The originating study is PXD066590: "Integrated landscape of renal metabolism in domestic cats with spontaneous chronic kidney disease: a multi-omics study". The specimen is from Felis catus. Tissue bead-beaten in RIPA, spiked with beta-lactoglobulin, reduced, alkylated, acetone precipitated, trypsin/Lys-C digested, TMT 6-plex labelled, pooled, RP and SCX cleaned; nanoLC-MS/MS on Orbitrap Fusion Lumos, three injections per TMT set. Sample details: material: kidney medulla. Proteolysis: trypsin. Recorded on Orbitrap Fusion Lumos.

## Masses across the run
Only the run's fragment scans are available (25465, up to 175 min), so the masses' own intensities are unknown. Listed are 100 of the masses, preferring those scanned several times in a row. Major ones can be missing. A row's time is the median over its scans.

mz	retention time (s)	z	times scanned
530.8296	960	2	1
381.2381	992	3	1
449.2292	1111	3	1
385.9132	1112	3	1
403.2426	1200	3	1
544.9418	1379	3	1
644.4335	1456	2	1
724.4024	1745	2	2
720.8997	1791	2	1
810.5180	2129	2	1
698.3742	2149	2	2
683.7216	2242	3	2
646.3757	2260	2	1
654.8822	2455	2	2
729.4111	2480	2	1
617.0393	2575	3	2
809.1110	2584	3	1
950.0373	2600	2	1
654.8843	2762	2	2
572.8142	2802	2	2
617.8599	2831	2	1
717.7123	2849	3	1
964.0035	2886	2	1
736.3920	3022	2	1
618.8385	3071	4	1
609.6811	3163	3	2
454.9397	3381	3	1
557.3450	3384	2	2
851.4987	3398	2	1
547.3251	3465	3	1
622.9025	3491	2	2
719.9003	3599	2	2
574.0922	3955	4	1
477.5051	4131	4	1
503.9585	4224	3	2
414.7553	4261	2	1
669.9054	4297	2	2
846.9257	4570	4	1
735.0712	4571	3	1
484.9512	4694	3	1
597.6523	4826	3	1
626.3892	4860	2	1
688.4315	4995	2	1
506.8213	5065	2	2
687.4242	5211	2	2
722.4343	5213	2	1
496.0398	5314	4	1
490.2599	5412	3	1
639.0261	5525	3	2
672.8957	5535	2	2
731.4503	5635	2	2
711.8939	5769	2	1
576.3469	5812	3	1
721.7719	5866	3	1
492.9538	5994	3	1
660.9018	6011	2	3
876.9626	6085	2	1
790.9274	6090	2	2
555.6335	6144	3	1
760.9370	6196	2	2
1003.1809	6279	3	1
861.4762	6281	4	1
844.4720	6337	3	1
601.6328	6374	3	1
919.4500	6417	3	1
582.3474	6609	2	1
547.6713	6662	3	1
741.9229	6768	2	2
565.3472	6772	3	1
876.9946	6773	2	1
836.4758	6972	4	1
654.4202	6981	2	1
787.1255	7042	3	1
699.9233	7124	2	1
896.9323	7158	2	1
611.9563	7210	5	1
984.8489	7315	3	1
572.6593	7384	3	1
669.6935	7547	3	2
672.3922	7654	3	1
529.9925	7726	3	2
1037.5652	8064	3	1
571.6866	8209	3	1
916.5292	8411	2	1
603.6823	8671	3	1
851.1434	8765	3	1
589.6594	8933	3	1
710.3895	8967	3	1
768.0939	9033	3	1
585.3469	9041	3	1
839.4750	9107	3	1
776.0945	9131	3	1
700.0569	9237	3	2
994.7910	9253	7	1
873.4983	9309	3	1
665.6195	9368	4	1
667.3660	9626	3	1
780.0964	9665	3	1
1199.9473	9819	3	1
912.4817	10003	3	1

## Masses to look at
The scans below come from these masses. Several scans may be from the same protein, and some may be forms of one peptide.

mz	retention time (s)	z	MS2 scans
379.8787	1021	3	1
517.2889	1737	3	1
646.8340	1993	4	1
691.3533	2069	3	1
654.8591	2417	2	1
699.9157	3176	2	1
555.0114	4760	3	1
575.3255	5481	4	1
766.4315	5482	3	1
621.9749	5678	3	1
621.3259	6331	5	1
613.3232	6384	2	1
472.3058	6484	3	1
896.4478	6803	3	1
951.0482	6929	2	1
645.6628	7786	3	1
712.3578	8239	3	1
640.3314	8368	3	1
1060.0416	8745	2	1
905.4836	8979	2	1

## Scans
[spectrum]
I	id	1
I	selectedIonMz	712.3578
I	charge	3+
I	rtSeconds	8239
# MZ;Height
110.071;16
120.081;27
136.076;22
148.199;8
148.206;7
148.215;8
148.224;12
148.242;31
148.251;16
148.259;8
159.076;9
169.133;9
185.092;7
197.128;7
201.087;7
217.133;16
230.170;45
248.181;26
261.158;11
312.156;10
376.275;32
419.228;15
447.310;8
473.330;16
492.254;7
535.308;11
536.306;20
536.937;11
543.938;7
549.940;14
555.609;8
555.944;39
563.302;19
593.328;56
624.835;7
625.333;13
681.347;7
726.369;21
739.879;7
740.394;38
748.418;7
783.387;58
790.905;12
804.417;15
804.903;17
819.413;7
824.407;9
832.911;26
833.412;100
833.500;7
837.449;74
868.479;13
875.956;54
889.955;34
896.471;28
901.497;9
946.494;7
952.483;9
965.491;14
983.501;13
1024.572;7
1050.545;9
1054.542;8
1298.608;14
Peptide: [TMT6plex]-EGFYGLSAEDPFGC[Carbamidomethyl]K[TMT6plex], 99%
Protein: Laminin subunit beta 1 (LAMB1, A0ABI7X5Y1)
Annotation: 120.08 (imm(F)) | 136.08 (imm(Y)) | 230.17 (intact tag) | 376.28 (y1) | 419.23 (y5^2+) | 535.31 (a3) | 536.31 (y2) | 563.30 (b3) | 593.33 (y3) | 726.37 (b4) | 740.39 (y4) | 783.39 (b5) | 837.45 (y5) | 868.48 (a6) | 896.47 (b6) | 952.48 (y6) | 965.49 (b7-H2O) | 983.50 (b7) | 1054.54 (b8) | 1298.61 (b10)

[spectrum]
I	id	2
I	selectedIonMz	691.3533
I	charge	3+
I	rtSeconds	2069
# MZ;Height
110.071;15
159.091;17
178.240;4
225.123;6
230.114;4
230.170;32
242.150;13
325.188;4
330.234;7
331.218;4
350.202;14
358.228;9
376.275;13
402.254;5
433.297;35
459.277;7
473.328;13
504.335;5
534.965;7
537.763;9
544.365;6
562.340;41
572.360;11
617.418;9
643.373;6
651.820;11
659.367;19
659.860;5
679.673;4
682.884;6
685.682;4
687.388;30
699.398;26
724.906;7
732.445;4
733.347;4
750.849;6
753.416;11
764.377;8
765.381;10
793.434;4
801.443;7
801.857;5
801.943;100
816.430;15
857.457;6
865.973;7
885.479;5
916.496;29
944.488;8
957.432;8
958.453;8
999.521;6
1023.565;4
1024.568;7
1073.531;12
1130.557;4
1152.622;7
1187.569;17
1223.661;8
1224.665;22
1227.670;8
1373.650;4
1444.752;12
Peptide: [TMT6plex]-TAGIDEQENWHEGK[TMT6plex], 99%
Protein: Cytosol aminopeptidase (LAP3, A0ABI7ZFA4)
Annotation: 110.07 (imm(H)) | 159.09 (imm(W)) | 230.17 (intact tag) | 242.15 (int. AGI) | 331.22 (b1) | 350.20 (y4^2+) | 376.28 (y1) | 402.25 (b2) | 433.30 (y2) | 459.28 (b3) | 544.37 (a4) | 562.34 (y3) | 572.36 (b4) | 685.68 (parent-NH3^3+) | 687.39 (b5) | 699.40 (y4) | 750.85 (y10^2+) | 816.43 (b6) | 885.48 (y5) | 916.50 (a7) | 944.49 (b7) | 999.52 (y6) | 1073.53 (b8) | 1187.57 (b9) | 1373.65 (b10)
Likely interfering peptide: [TMT6plex]-QYQDLGAK[TMT6plex], charge 2, m/z 690.90; its peaks: 504.34 (y3) | 617.42 (y4) | 732.45 (y5) | 764.38 (b4) | 1023.57 (y7)

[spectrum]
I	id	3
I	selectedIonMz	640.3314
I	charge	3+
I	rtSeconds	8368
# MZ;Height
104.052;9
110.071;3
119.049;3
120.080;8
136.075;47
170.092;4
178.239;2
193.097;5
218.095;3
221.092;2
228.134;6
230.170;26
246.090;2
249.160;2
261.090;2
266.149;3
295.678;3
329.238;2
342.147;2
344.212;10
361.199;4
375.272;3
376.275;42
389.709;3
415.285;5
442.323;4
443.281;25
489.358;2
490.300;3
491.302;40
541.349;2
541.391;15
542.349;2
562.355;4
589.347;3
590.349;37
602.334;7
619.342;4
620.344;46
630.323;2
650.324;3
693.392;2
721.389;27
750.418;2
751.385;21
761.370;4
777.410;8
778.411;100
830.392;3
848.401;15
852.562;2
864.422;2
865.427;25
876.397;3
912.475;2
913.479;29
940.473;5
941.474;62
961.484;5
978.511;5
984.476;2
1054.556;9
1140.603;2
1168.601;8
Peptide: [TMT6plex]-NVFMGYLNMEDK[TMT6plex], 99%
Protein: Long-chain-fatty-acid--CoA ligase ACSBG1 (ACSBG1, A0ABI7Z3X1)
Annotation: 104.05 (imm(M)) | 120.08 (imm(F)) | 136.08 (imm(Y)) | 193.10 (int. GY-CO) | 218.10 (int. NM-CO) | 221.09 (int. GY) | 228.13 (int. LN) | 230.17 (intact tag) | 246.09 (int. NM) | 261.09 (int. ME) | 344.21 (b1) | 376.28 (y1) | 415.29 (a2) | 443.28 (b2) | 491.30 (y2) | 562.36 (a3) | 590.35 (b3) | 602.33 (y3-H2O) | 620.34 (y3) | 693.39 (a4) | 721.39 (b4) | 750.42 (a5) | 751.39 (y4) | 778.41 (b5) | 848.40 (y5-NH3) | 865.43 (y5) | 913.48 (a6) | 941.47 (b6) | 961.48 (y6-NH3) | 978.51 (y6) | 1054.56 (b7) | 1140.60 (a8) | 1168.60 (b8)

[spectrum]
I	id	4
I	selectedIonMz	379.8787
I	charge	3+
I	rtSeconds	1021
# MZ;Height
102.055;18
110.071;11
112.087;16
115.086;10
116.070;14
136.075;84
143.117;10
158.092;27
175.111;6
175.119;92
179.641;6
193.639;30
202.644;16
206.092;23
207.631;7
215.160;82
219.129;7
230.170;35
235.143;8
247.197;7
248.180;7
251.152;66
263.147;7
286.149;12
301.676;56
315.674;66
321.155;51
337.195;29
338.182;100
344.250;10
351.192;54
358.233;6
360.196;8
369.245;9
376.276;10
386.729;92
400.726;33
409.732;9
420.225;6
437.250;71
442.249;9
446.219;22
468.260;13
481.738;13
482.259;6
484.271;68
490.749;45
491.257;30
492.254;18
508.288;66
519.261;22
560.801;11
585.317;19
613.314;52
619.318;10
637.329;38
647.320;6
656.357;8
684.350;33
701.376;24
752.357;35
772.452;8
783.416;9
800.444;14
Peptide: [TMT6plex]-RDEAVYR, 99%
Protein: Long-chain-fatty-acid--CoA ligase ACSBG1 (ACSBG1, A0ABI7Z3X1)
Annotation: 102.06 (imm(E)) | 112.09 (imm(R-NH3)) | 136.08 (imm(Y)) | 158.09 (y1-NH3) | 175.12 (y1) | 193.64 (b1^2+) | 219.13 (y3^2+) | 230.17 (intact tag) | 251.15 (b2^2+) | 315.67 (b3^2+) | 321.16 (y2-NH3) | 338.18 (y2) | 351.19 (b4^2+) | 400.73 (b5^2+) | 420.23 (y3-NH3) | 437.25 (y3) | 482.26 (b6^2+) | 484.27 (b2-NH3) | 491.26 (y4-NH3) | 508.29 (y4) | 613.31 (b3-NH3) | 619.32 (y5-H2O) | 637.33 (y5) | 684.35 (b4-NH3) | 701.38 (b4) | 752.36 (y6) | 772.45 (a5) | 783.42 (b5-NH3) | 800.44 (b5)

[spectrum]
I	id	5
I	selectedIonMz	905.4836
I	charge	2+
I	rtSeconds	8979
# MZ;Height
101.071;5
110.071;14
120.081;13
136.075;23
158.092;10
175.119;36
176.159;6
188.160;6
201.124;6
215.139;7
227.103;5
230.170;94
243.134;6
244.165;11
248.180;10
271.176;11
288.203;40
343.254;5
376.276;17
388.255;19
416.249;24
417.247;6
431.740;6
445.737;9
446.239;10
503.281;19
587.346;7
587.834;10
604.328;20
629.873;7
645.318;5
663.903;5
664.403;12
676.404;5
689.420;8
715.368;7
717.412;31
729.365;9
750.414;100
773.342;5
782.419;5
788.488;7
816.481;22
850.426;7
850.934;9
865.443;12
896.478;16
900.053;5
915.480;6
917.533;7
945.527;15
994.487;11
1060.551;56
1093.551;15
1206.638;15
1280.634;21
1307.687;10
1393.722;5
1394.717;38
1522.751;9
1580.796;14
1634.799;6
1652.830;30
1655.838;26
Peptide: [TMT6plex]-WSTLVEDYGLELR, 99%
Protein: PCI domain-containing protein (PSMD12, A0ABI8A307)
Annotation: 136.08 (imm(Y)) | 158.09 (y1-NH3) | 175.12 (y1) | 215.14 (int. TL) | 230.17 (intact tag) | 243.13 (int. LE) | 271.18 (y2-NH3) | 288.20 (y2) | 388.26 (a1) | 416.25 (b1) | 417.25 (y3) | 503.28 (b2) | 587.35 (y5) | 604.33 (b3) | 689.42 (a4) | 717.41 (b4) | 750.41 (y6) | 788.49 (a5) | 816.48 (b5) | 865.44 (y7) | 896.48 (parent-H2O^2+) | 917.53 (a6) | 945.53 (b6) | 994.49 (y8) | 1060.55 (b7) | 1093.55 (y9) | 1206.64 (y10) | 1280.63 (b9) | 1307.69 (y11) | 1393.72 (b10) | 1394.72 (y12) | 1522.75 (b11)

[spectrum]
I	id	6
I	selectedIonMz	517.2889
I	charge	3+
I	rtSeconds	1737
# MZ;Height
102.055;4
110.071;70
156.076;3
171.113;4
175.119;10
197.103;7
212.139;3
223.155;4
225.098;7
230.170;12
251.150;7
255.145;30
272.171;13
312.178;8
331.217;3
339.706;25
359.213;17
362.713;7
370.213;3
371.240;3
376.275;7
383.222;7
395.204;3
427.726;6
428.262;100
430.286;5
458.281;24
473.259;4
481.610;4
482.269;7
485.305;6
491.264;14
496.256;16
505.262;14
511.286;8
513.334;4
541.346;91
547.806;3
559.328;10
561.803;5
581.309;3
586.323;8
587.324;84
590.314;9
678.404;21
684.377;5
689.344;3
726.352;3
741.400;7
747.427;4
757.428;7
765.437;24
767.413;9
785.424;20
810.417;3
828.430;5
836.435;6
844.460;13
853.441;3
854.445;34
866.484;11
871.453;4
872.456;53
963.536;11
Peptide: [TMT6plex]-EVEPTSHLGVPR, 99%
Protein: Long-chain-fatty-acid--CoA ligase ACSBG1 (ACSBG1, A0ABI7Z3X1)
Annotation: 102.06 (imm(E)) | 110.07 (imm(H)) | 171.11 (int. LG) | 175.12 (y1) | 197.10 (int. SH-CO) | 223.16 (int. HL-CO) | 225.10 (int. SH) | 230.17 (intact tag) | 251.15 (int. HL) | 255.15 (y2-NH3) | 272.17 (y2) | 331.22 (a1) | 339.71 (y6^2+) | 359.21 (b1) | 371.24 (y3) | 383.22 (y7^2+) | 395.20 (int. SHLG) | 428.26 (y4) | 430.29 (a2) | 458.28 (b2) | 482.27 (y9^2+) | 496.26 (b7-H2O^2+) | 505.26 (b7^2+) | 511.29 (parent-H2O^3+) | 541.35 (y5) | 559.33 (a3) | 561.80 (b8^2+) | 581.31 (b9-H2O^2+) | 587.32 (b3) | 590.31 (b9^2+) | 678.40 (y6) | 684.38 (b4) | 747.43 (y7-H2O) | 757.43 (a5) | 765.44 (y7) | 767.41 (b5-H2O) | 785.42 (b5) | 844.46 (a6) | 854.45 (b6-H2O) | 866.48 (y8) | 872.46 (b6) | 963.54 (y9)

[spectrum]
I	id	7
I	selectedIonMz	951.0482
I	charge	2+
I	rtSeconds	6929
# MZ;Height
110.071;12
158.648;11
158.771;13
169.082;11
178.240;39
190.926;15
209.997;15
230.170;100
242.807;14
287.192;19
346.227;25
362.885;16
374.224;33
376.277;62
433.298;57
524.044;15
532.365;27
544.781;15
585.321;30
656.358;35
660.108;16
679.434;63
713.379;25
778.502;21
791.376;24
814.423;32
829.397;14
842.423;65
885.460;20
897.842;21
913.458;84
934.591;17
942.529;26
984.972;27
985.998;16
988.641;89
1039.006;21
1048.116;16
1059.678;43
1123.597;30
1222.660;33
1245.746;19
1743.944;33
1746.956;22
Peptide: [TMT6plex]-GSPNAGEAPLVFVGK[TMT6plex], 99%
Protein: Cytosol aminopeptidase (LAP3, A0ABI7ZFA4)
Annotation: 230.17 (intact tag) | 287.19 (b1) | 346.23 (a2) | 374.22 (b2) | 376.28 (y1) | 433.30 (y2) | 532.37 (y3) | 585.32 (b4) | 656.36 (b5) | 679.43 (y4) | 713.38 (b6) | 778.50 (y5) | 814.42 (a7) | 842.42 (b7) | 885.46 (a8) | 913.46 (b8) | 942.53 (parent-NH3^2+) | 988.64 (y7) | 1059.68 (y8) | 1123.60 (b10) | 1222.66 (b11) | 1245.75 (y10)

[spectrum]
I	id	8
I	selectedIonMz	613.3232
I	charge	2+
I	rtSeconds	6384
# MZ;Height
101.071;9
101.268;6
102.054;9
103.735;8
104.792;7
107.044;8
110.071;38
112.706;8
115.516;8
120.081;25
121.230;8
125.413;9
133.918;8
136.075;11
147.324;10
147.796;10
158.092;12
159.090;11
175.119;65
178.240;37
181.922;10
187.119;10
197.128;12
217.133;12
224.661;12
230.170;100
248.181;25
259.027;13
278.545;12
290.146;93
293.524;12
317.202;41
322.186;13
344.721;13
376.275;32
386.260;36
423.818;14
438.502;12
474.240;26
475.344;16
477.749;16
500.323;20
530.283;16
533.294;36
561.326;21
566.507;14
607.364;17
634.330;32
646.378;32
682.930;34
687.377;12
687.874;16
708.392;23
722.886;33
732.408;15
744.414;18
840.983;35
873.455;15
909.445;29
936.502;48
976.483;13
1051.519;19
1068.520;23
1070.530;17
Peptide: [TMT6plex]-SPFFLDDR, 95%
Protein: Acid ceramidase (ASAH1, A0ABI7WUS1)
Annotation: 120.08 (imm(F)) | 158.09 (y1-NH3) | 175.12 (y1) | 230.17 (intact tag) | 290.15 (y2) | 317.20 (b1) | 386.26 (a2) | 561.33 (b3) | 708.39 (b4) | 909.45 (y7) | 936.50 (b6)

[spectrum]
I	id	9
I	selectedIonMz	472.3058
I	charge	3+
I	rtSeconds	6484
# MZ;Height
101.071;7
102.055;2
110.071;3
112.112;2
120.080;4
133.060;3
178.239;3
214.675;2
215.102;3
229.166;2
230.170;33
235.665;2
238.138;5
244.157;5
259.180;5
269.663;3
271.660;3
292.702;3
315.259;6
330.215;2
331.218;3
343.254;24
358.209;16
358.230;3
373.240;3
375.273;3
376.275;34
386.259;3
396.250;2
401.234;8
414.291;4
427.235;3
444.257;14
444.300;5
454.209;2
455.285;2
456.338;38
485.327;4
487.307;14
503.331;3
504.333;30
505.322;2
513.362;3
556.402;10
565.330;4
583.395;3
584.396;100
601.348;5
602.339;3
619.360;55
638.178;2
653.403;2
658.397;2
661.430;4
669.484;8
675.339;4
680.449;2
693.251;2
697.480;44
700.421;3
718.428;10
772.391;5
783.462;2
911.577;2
Peptide: [TMT6plex]-IIQIVDQK[TMT6plex], 99%
Protein: Acid ceramidase (ASAH1, A0ABI7WUS1)
Annotation: 101.07 (imm(Q)) | 215.10 (int. VD) | 230.17 (intact tag) | 244.16 (y2-NH3^2+) | 315.26 (a1) | 343.25 (b1) | 376.28 (y1) | 456.34 (b2) | 487.31 (y2-NH3) | 504.33 (y2) | 556.40 (a3) | 584.40 (b3) | 601.35 (y3-H2O) | 602.34 (y3-NH3) | 619.36 (y3) | 669.48 (a4) | 680.45 (b4-NH3) | 697.48 (b4) | 700.42 (y4-H2O) | 718.43 (y4) | 911.58 (b6)

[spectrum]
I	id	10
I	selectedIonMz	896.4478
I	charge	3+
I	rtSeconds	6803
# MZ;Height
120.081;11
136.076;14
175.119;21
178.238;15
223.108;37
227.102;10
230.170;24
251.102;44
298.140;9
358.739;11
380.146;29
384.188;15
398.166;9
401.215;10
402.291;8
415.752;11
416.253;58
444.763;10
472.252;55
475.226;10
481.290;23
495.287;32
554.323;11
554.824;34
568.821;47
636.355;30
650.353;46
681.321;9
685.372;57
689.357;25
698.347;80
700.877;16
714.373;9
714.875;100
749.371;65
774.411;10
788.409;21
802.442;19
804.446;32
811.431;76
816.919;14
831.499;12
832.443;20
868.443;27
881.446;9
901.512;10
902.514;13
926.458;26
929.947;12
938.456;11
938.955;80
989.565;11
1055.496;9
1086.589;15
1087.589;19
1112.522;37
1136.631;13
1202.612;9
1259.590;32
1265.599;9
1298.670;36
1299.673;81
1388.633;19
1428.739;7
Peptide: [TMT6plex]-K[TMT6plex]EDGTFYEFGEDIPEAPER, 99%
Protein: Asparagine--tRNA ligase, cytoplasmic (NARS1, A0ABI7YM19)
Annotation: 120.08 (imm(F)) | 136.08 (imm(Y)) | 175.12 (y1) | 227.10 (int. PE) | 230.17 (intact tag) | 298.14 (int. PEA) | 358.74 (b2^2+) | 384.19 (y3-NH3) | 401.22 (y3) | 416.25 (b3^2+) | 444.76 (b4^2+) | 472.25 (y4) | 495.29 (b5^2+) | 568.82 (b6^2+) | 650.35 (b7^2+) | 681.32 (y6-NH3) | 698.35 (y6) | 714.88 (b8^2+) | 788.41 (b9^2+) | 811.43 (y7) | 816.92 (b10^2+) | 831.50 (b3) | 881.45 (b11^2+) | 926.46 (y8) | 929.95 (b12-H2O^2+) | 938.96 (b12^2+) | 989.57 (b5) | 1055.50 (y9) | 1112.52 (y10) | 1136.63 (b6) | 1259.59 (y11) | 1388.63 (y12) | 1428.74 (b8)

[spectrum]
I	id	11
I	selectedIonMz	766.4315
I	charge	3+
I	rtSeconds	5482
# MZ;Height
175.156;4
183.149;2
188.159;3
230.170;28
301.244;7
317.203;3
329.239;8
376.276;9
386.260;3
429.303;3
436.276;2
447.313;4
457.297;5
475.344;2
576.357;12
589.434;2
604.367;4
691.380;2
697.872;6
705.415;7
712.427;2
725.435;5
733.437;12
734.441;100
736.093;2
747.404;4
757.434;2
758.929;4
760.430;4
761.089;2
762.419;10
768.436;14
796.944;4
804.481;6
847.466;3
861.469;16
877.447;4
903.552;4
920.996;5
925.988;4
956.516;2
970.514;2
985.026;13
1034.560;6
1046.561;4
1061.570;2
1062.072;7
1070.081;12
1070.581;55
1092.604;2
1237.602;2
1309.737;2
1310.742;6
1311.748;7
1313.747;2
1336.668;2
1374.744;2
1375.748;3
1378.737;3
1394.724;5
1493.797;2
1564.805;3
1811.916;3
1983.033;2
Peptide: [TMT6plex]-VGAFTVVC[Carbamidomethyl]K[TMT6plex]DADEAK[TMT6plex], 99%
Protein: Aspartate aminotransferase (GOT2, A0ABI7W0V2)
Annotation: 230.17 (intact tag) | 301.24 (a1) | 329.24 (b1) | 376.28 (y1) | 386.26 (b2) | 429.30 (a3) | 447.31 (y2) | 457.30 (b3) | 576.36 (y3) | 604.37 (b4) | 691.38 (y4) | 697.87 (y8^2+) | 705.42 (b5) | 747.40 (y9^2+) | 760.43 (parent-H2O^3+) | 762.42 (y5) | 768.44 (b10^2+) | 796.94 (y10^2+) | 804.48 (b6) | 847.47 (y11^2+) | 861.47 (b12^2+) | 877.45 (y6) | 903.55 (b7) | 921.00 (y12^2+) | 925.99 (b13^2+) | 956.52 (y13^2+) | 985.03 (y14^2+) | 1394.72 (y8) | 1493.80 (y9)

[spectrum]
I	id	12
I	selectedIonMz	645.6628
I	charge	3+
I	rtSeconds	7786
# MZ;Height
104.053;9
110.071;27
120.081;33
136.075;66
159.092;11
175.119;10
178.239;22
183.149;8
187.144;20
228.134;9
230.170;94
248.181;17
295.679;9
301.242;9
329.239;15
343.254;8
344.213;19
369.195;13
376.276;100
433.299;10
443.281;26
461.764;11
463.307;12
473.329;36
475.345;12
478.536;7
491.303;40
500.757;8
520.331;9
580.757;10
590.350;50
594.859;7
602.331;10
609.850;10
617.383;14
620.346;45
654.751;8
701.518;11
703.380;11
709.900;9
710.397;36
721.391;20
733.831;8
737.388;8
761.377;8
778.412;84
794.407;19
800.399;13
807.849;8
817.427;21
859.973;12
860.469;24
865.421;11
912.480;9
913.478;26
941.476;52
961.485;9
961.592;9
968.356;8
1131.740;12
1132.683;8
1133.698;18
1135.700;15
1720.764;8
Compared with scan 3, the neutral mass is about 15.99 Da heavier. Shared peaks include that scan's b2, b3, b4, b5, b6, y1, y2 and y3.
Peptide: [TMT6plex]-NVFMGYLNM[Oxidation]EDK[TMT6plex], 95%
Protein: Long-chain-fatty-acid--CoA ligase ACSBG1 (ACSBG1, A0ABI7Z3X1)
Annotation: 104.05 (imm(M)) | 120.08 (imm(F)) | 136.08 (imm(Y)) | 228.13 (int. LN) | 230.17 (intact tag) | 344.21 (b1) | 376.28 (y1) | 443.28 (b2) | 491.30 (y2) | 590.35 (b3) | 602.33 (y3-H2O) | 620.35 (y3) | 703.38 (b4-H2O) | 721.39 (b4) | 778.41 (b5) | 817.43 (y5-CH4SO) | 913.48 (a6) | 941.48 (b6)

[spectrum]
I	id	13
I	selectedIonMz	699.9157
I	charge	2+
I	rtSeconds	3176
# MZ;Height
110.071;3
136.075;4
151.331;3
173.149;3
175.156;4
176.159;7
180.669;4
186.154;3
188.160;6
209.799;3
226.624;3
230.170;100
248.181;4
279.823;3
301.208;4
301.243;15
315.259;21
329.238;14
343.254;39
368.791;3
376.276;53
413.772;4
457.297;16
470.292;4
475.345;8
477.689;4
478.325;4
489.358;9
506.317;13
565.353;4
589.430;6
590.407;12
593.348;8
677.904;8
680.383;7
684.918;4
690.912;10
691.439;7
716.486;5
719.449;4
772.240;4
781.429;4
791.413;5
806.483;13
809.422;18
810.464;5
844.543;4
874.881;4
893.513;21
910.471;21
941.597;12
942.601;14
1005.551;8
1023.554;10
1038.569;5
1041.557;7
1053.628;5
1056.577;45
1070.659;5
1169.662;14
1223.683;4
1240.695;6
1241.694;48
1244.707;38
Peptide: [TMT6plex]-IYSSETIK[TMT6plex], 99%
Protein: Unconventional myosin-VI (MYO6, A0ABI7XDY8)
Annotation: 136.08 (imm(Y)) | 230.17 (intact tag) | 315.26 (a1) | 343.25 (b1) | 376.28 (y1) | 478.33 (a2) | 489.36 (y2) | 506.32 (b2) | 565.35 (a3) | 590.41 (y3) | 593.35 (b3) | 680.38 (b4) | 690.91 (parent-H2O^2+) | 719.45 (y4) | 781.43 (a5) | 791.41 (b5-H2O) | 806.48 (y5) | 809.42 (b5) | 893.51 (y6) | 910.47 (b6) | 1005.55 (b7-H2O) | 1023.55 (b7) | 1038.57 (y7-H2O) | 1056.58 (y7)
Likely interfering peptide: [TMT6plex]-VQPQQLVK[TMT6plex], charge 2, m/z 699.45; its peaks: 457.30 (b2) | 475.35 (y2) | 716.49 (y4) | 810.46 (b5) | 844.54 (y5) | 941.60 (y6)

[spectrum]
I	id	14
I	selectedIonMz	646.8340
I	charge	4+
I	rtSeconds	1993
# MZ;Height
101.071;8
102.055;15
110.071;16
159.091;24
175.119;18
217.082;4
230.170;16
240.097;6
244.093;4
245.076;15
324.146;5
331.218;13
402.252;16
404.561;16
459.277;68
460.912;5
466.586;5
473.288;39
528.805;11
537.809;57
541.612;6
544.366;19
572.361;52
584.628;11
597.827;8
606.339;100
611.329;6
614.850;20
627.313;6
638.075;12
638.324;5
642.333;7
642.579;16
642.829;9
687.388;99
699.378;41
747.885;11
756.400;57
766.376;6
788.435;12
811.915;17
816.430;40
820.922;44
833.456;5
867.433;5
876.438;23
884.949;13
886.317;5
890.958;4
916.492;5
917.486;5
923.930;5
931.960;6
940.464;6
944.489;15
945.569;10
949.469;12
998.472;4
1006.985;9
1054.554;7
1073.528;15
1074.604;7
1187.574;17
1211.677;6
Relative to scan 2, this peptide measures about 512.27 Da heavier. Shared peaks include that scan's b2, b3, b4, b5, b6, b7, b8 and b9. Moved by the same mass, divided by the ion's charge: that scan's y2 to 945.57 (y6 here), y3 to 1074.60 (y7 here), y4 to 1211.68 (y8 here), y4^2+ to 606.34 (y8^2+ here), y10^2+ to 1006.99 (y14^2+ here).
Peptide: [TMT6plex]-TAGIDEQENWHEGK[TMT6plex]ENIR, 99%
Protein: Cytosol aminopeptidase (LAP3, A0ABI7ZFA4)
Annotation: 101.07 (imm(Q)) | 102.06 (imm(E)) | 110.07 (imm(H)) | 159.09 (imm(W)) | 175.12 (y1) | 217.08 (int. DE-CO) | 230.17 (intact tag) | 244.09 (int. EN) | 245.08 (int. DE) | 324.15 (int. WH) | 331.22 (b1) | 402.25 (b2) | 404.56 (y8^3+) | 459.28 (b3) | 466.59 (y9^3+) | 473.29 (y6^2+) | 528.81 (y7-H2O^2+) | 537.81 (y7^2+) | 544.37 (a4) | 572.36 (b4) | 597.83 (y8-NH3^2+) | 606.34 (y8^2+) | 642.33 (parent-H2O^4+) | 642.58 (parent-NH3^4+) | 642.83 (parent-NH3^4+ 13C) | 687.39 (b5) | 699.38 (y9^2+) | 747.89 (y10-NH3^2+) | 756.40 (y10^2+) | 766.38 (b16^3+) | 788.44 (a6) | 811.92 (y11-H2O^2+) | 816.43 (b6) | 820.92 (y11^2+) | 876.44 (y12-NH3^2+) | 884.95 (y12^2+) | 916.49 (a7) | 940.46 (y13-H2O^2+) | 944.49 (b7) | 945.57 (y6) | 949.47 (y13^2+) | 998.47 (y14-NH3^2+) | 1006.99 (y14^2+) | 1073.53 (b8) | 1074.60 (y7) | 1187.57 (b9) | 1211.68 (y8)

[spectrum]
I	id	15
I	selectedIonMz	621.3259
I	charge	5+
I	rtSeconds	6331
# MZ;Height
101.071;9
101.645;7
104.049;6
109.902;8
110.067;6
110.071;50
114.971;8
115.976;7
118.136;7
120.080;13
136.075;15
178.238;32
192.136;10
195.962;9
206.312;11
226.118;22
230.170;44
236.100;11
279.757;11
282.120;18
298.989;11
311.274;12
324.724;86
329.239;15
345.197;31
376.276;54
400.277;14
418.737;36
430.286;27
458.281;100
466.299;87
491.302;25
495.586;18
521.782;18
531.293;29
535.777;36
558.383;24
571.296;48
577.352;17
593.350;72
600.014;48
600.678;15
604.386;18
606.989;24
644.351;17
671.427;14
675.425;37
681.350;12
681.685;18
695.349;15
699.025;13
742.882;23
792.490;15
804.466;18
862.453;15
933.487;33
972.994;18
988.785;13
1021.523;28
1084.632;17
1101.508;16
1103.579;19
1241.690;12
Peptide: [TMT6plex]-VHPIC[Carbamidomethyl]PQPPYTVHQMFHEALDK[TMT6plex], 99%
Protein: Long-chain-fatty-acid--CoA ligase ACSBG1 (ACSBG1, A0ABI7Z3X1)
Annotation: 101.07 (imm(Q)) | 110.07 (imm(H)) | 120.08 (imm(F)) | 136.08 (imm(Y)) | 230.17 (intact tag) | 329.24 (b1) | 376.28 (y1) | 418.74 (b5^2+) | 466.30 (b2) | 491.30 (y2) | 495.59 (y10^3+) | 531.29 (b7^2+) | 604.39 (y3) | 675.43 (y4) | 681.35 (y15^3+) | 681.69 (y15^3+ 13C) | 695.35 (int. PPYTVH) | 742.88 (y10^2+) | 804.47 (y5) | 933.49 (b14-H2O^2+) | 972.99 (y14^2+) | 1021.52 (y15^2+)

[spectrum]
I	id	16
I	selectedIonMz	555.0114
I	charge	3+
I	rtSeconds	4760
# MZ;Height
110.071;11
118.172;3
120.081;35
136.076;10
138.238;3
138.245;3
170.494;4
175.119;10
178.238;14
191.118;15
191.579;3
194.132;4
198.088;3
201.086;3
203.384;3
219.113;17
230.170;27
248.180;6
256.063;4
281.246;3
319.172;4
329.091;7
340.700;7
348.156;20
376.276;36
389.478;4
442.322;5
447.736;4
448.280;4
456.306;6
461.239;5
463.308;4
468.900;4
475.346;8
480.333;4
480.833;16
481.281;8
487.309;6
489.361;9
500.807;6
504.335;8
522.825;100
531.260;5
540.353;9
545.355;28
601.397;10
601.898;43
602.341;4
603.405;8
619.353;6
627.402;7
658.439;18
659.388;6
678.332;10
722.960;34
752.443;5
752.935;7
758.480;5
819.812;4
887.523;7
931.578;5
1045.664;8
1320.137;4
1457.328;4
Peptide: FAEIIEK[TMT6plex]NLK[TMT6plex], 99%
Protein: Cytosol aminopeptidase (LAP3, A0ABI7ZFA4)
Annotation: 120.08 (imm(F)) | 191.12 (a2) | 201.09 (int. AE) | 219.11 (b2) | 230.17 (intact tag) | 348.16 (b3) | 376.28 (y1) | 461.24 (b4) | 480.83 (y4^2+) | 487.31 (int. EK[TMT6plex]) | 489.36 (y2) | 545.36 (y5^2+) | 601.90 (y6^2+) | 603.41 (y3) | 658.44 (y7^2+) | 722.96 (y8^2+) | 758.48 (y9^2+)

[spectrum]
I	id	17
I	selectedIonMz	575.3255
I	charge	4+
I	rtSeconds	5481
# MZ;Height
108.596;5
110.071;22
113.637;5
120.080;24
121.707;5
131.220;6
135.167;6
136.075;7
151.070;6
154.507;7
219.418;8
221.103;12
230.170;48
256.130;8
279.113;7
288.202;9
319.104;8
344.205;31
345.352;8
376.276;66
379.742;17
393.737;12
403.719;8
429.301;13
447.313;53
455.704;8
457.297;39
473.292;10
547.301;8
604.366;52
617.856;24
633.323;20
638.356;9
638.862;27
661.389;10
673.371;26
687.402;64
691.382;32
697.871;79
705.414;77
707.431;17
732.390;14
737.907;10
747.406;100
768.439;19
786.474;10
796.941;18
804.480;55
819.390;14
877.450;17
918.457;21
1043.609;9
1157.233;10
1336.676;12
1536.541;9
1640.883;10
Peptide: [TMT6plex]-VGAFTVVC[Carbamidomethyl]K[TMT6plex]DADEAK[TMT6plex] as its M+1 isotope, 99%
Protein: Aspartate aminotransferase (GOT2, A0ABI7W0V2)
Annotation: 120.08 (imm(F)) | 230.17 (intact tag) | 376.28 (y1) | 429.30 (a3) | 447.31 (y2) | 457.30 (b3) | 473.29 (int. K[TMT6plex]D) | 604.37 (b4) | 617.86 (y7^2+) | 633.32 (int. C[Carbamidomethyl]K[TMT6plex]D) | 673.37 (y4-H2O) | 687.40 (b5-H2O) | 691.38 (y4) | 697.87 (y8^2+) | 705.41 (b5) | 732.39 (int. VC[Carbamidomethyl]K[TMT6plex]D) | 747.41 (y9^2+) | 768.44 (b10^2+) | 786.47 (b6-H2O) | 796.94 (y10^2+) | 804.48 (b6) | 877.45 (y6)

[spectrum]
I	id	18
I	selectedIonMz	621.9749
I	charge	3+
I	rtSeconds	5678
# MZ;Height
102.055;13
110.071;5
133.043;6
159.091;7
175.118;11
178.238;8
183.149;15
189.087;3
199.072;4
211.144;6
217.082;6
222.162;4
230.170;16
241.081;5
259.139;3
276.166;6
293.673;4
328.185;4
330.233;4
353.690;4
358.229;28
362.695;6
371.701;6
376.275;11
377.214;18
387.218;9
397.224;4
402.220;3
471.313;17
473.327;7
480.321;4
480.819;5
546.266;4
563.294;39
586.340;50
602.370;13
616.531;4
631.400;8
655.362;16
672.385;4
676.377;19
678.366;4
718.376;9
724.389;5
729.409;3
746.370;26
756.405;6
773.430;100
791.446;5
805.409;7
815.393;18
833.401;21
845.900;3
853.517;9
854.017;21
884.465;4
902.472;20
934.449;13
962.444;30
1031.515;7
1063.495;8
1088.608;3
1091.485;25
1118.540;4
Peptide: [TMT6plex]-QLDC[Carbamidomethyl]SEEPLWTTR, 99%
Protein: Long-chain-fatty-acid--CoA ligase ACSBG1 (ACSBG1, A0ABI7Z3X1)
Annotation: 102.06 (imm(E)) | 133.04 (imm(C(cam))) | 159.09 (imm(W)) | 175.12 (y1) | 183.15 (int. PL-CO) | 189.09 (int. SE-CO) | 199.07 (int. SE-H2O) | 211.14 (int. PL) | 217.08 (int. SE) | 230.17 (intact tag) | 259.14 (y2-NH3) | 276.17 (y2) | 330.23 (a1) | 358.23 (b1) | 377.21 (y3) | 387.22 (y6^2+) | 397.22 (int. PLW) | 471.31 (b2) | 546.27 (y4-NH3) | 563.29 (y4) | 586.34 (b3) | 676.38 (y5) | 718.38 (a4) | 746.37 (b4) | 756.41 (y6-NH3) | 773.43 (y6) | 805.41 (a5) | 815.39 (b5-H2O) | 833.40 (b5) | 884.47 (y7-H2O) | 902.47 (y7) | 934.45 (a6) | 962.44 (b6) | 1031.52 (y8) | 1063.50 (a7) | 1091.49 (b7) | 1118.54 (y9)

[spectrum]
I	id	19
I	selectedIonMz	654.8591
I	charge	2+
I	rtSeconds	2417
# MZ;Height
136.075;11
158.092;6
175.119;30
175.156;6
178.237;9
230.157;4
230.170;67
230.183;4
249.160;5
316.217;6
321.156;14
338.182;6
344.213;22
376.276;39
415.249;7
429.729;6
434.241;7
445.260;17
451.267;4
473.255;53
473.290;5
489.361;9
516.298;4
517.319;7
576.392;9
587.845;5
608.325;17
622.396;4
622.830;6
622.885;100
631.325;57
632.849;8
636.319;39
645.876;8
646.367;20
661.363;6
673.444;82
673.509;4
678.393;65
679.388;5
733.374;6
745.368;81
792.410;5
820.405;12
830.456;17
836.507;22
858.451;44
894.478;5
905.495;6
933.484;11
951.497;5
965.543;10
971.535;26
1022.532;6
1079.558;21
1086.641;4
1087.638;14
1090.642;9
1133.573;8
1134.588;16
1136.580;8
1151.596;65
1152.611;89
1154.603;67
Peptide: [TMT6plex]-GGATDNILYR, 99%
Protein: Cytochrome c oxidase subunit 7A1, mitochondrial (SAMD13, A0ABI7ZTB0)
Annotation: 136.08 (imm(Y)) | 158.09 (y1-NH3) | 175.12 (y1) | 230.17 (intact tag) | 316.22 (a2) | 321.16 (y2-NH3) | 338.18 (y2) | 344.21 (b2) | 415.25 (b3) | 434.24 (y3-NH3) | 451.27 (y3) | 516.30 (b4) | 631.33 (b5) | 661.36 (y5-NH3) | 678.39 (y5) | 745.37 (b6) | 830.46 (a7) | 858.45 (b7) | 971.54 (b8) | 1022.53 (y9)

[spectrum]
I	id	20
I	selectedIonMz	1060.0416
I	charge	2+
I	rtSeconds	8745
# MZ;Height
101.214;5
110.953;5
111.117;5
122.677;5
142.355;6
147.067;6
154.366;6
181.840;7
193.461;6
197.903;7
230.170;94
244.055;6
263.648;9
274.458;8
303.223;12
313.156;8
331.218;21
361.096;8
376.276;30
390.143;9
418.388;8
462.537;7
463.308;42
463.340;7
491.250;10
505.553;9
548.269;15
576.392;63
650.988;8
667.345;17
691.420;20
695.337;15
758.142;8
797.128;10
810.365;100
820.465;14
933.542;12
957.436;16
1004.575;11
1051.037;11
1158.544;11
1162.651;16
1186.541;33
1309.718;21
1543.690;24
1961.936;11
Peptide: [TMT6plex]-TC[Carbamidomethyl]GFDFTGAIEDISK[TMT6plex], 99%
Protein: Aspartate aminotransferase (GOT2, A0ABI7W0V2)
Annotation: 230.17 (intact tag) | 303.22 (a1) | 331.22 (b1) | 376.28 (y1) | 463.31 (y2) | 491.25 (b2) | 548.27 (b3) | 576.39 (y3) | 667.35 (a4) | 691.42 (y4) | 695.34 (b4) | 810.37 (b5) | 820.47 (y5) | 933.54 (y6) | 957.44 (b6) | 1004.58 (y7) | 1051.04 (parent-H2O^2+) | 1158.54 (a9) | 1162.65 (y9) | 1186.54 (b9) | 1309.72 (y10) | 1543.69 (b12)

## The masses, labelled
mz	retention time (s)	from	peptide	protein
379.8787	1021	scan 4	[TMT6plex]-RDEAVYR	ACSBG1
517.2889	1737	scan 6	[TMT6plex]-EVEPTSHLGVPR	ACSBG1
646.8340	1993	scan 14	[TMT6plex]-TAGIDEQENWHEGK[TMT6plex]ENIR	LAP3
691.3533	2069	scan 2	[TMT6plex]-TAGIDEQENWHEGK[TMT6plex]	LAP3
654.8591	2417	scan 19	[TMT6plex]-GGATDNILYR	SAMD13
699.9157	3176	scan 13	[TMT6plex]-IYSSETIK[TMT6plex]	MYO6
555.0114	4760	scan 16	FAEIIEK[TMT6plex]NLK[TMT6plex]	LAP3
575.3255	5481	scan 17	[TMT6plex]-VGAFTVVC[Carbamidomethyl]K[TMT6plex]DADEAK[TMT6plex] as its M+1 isotope	GOT2
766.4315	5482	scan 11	[TMT6plex]-VGAFTVVC[Carbamidomethyl]K[TMT6plex]DADEAK[TMT6plex]	GOT2
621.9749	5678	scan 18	[TMT6plex]-QLDC[Carbamidomethyl]SEEPLWTTR	ACSBG1
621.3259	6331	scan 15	[TMT6plex]-VHPIC[Carbamidomethyl]PQPPYTVHQMFHEALDK[TMT6plex]	ACSBG1
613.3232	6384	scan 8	[TMT6plex]-SPFFLDDR	ASAH1
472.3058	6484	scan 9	[TMT6plex]-IIQIVDQK[TMT6plex]	ASAH1
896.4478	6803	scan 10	[TMT6plex]-K[TMT6plex]EDGTFYEFGEDIPEAPER	NARS1
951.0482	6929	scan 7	[TMT6plex]-GSPNAGEAPLVFVGK[TMT6plex]	LAP3
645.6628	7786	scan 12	[TMT6plex]-NVFMGYLNM[Oxidation]EDK[TMT6plex]	ACSBG1
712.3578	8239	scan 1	[TMT6plex]-EGFYGLSAEDPFGC[Carbamidomethyl]K[TMT6plex]	LAMB1
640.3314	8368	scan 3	[TMT6plex]-NVFMGYLNMEDK[TMT6plex]	ACSBG1
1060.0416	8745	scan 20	[TMT6plex]-TC[Carbamidomethyl]GFDFTGAIEDISK[TMT6plex]	GOT2
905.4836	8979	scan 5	[TMT6plex]-WSTLVEDYGLELR	PSMD12

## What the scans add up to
- Scans 2, 7, 14 and 16: 4 peptides of Cytosol aminopeptidase (LAP3, A0ABI7ZFA4). These scans cover residues 105-122, 215-224 and 268-282 of its 519 residues.
- Scans 3, 4, 6, 12, 15 and 18: 5 peptides of Long-chain-fatty-acid--CoA ligase ACSBG1 (ACSBG1, A0ABI7Z3X1). These scans cover residues 141-153, 162-183, 434-445, 592-603 and 721-727 of its 792 residues.
- Scans 8 and 9: 2 peptides of Acid ceramidase (ASAH1, A0ABI7WUS1). These scans cover residues 127-134 and 360-367 of its 429 residues.
- Scans 11, 17 and 20: 2 peptides of Aspartate aminotransferase (GOT2, A0ABI7W0V2). These scans cover residues 143-157 and 245-259 of its 387 residues.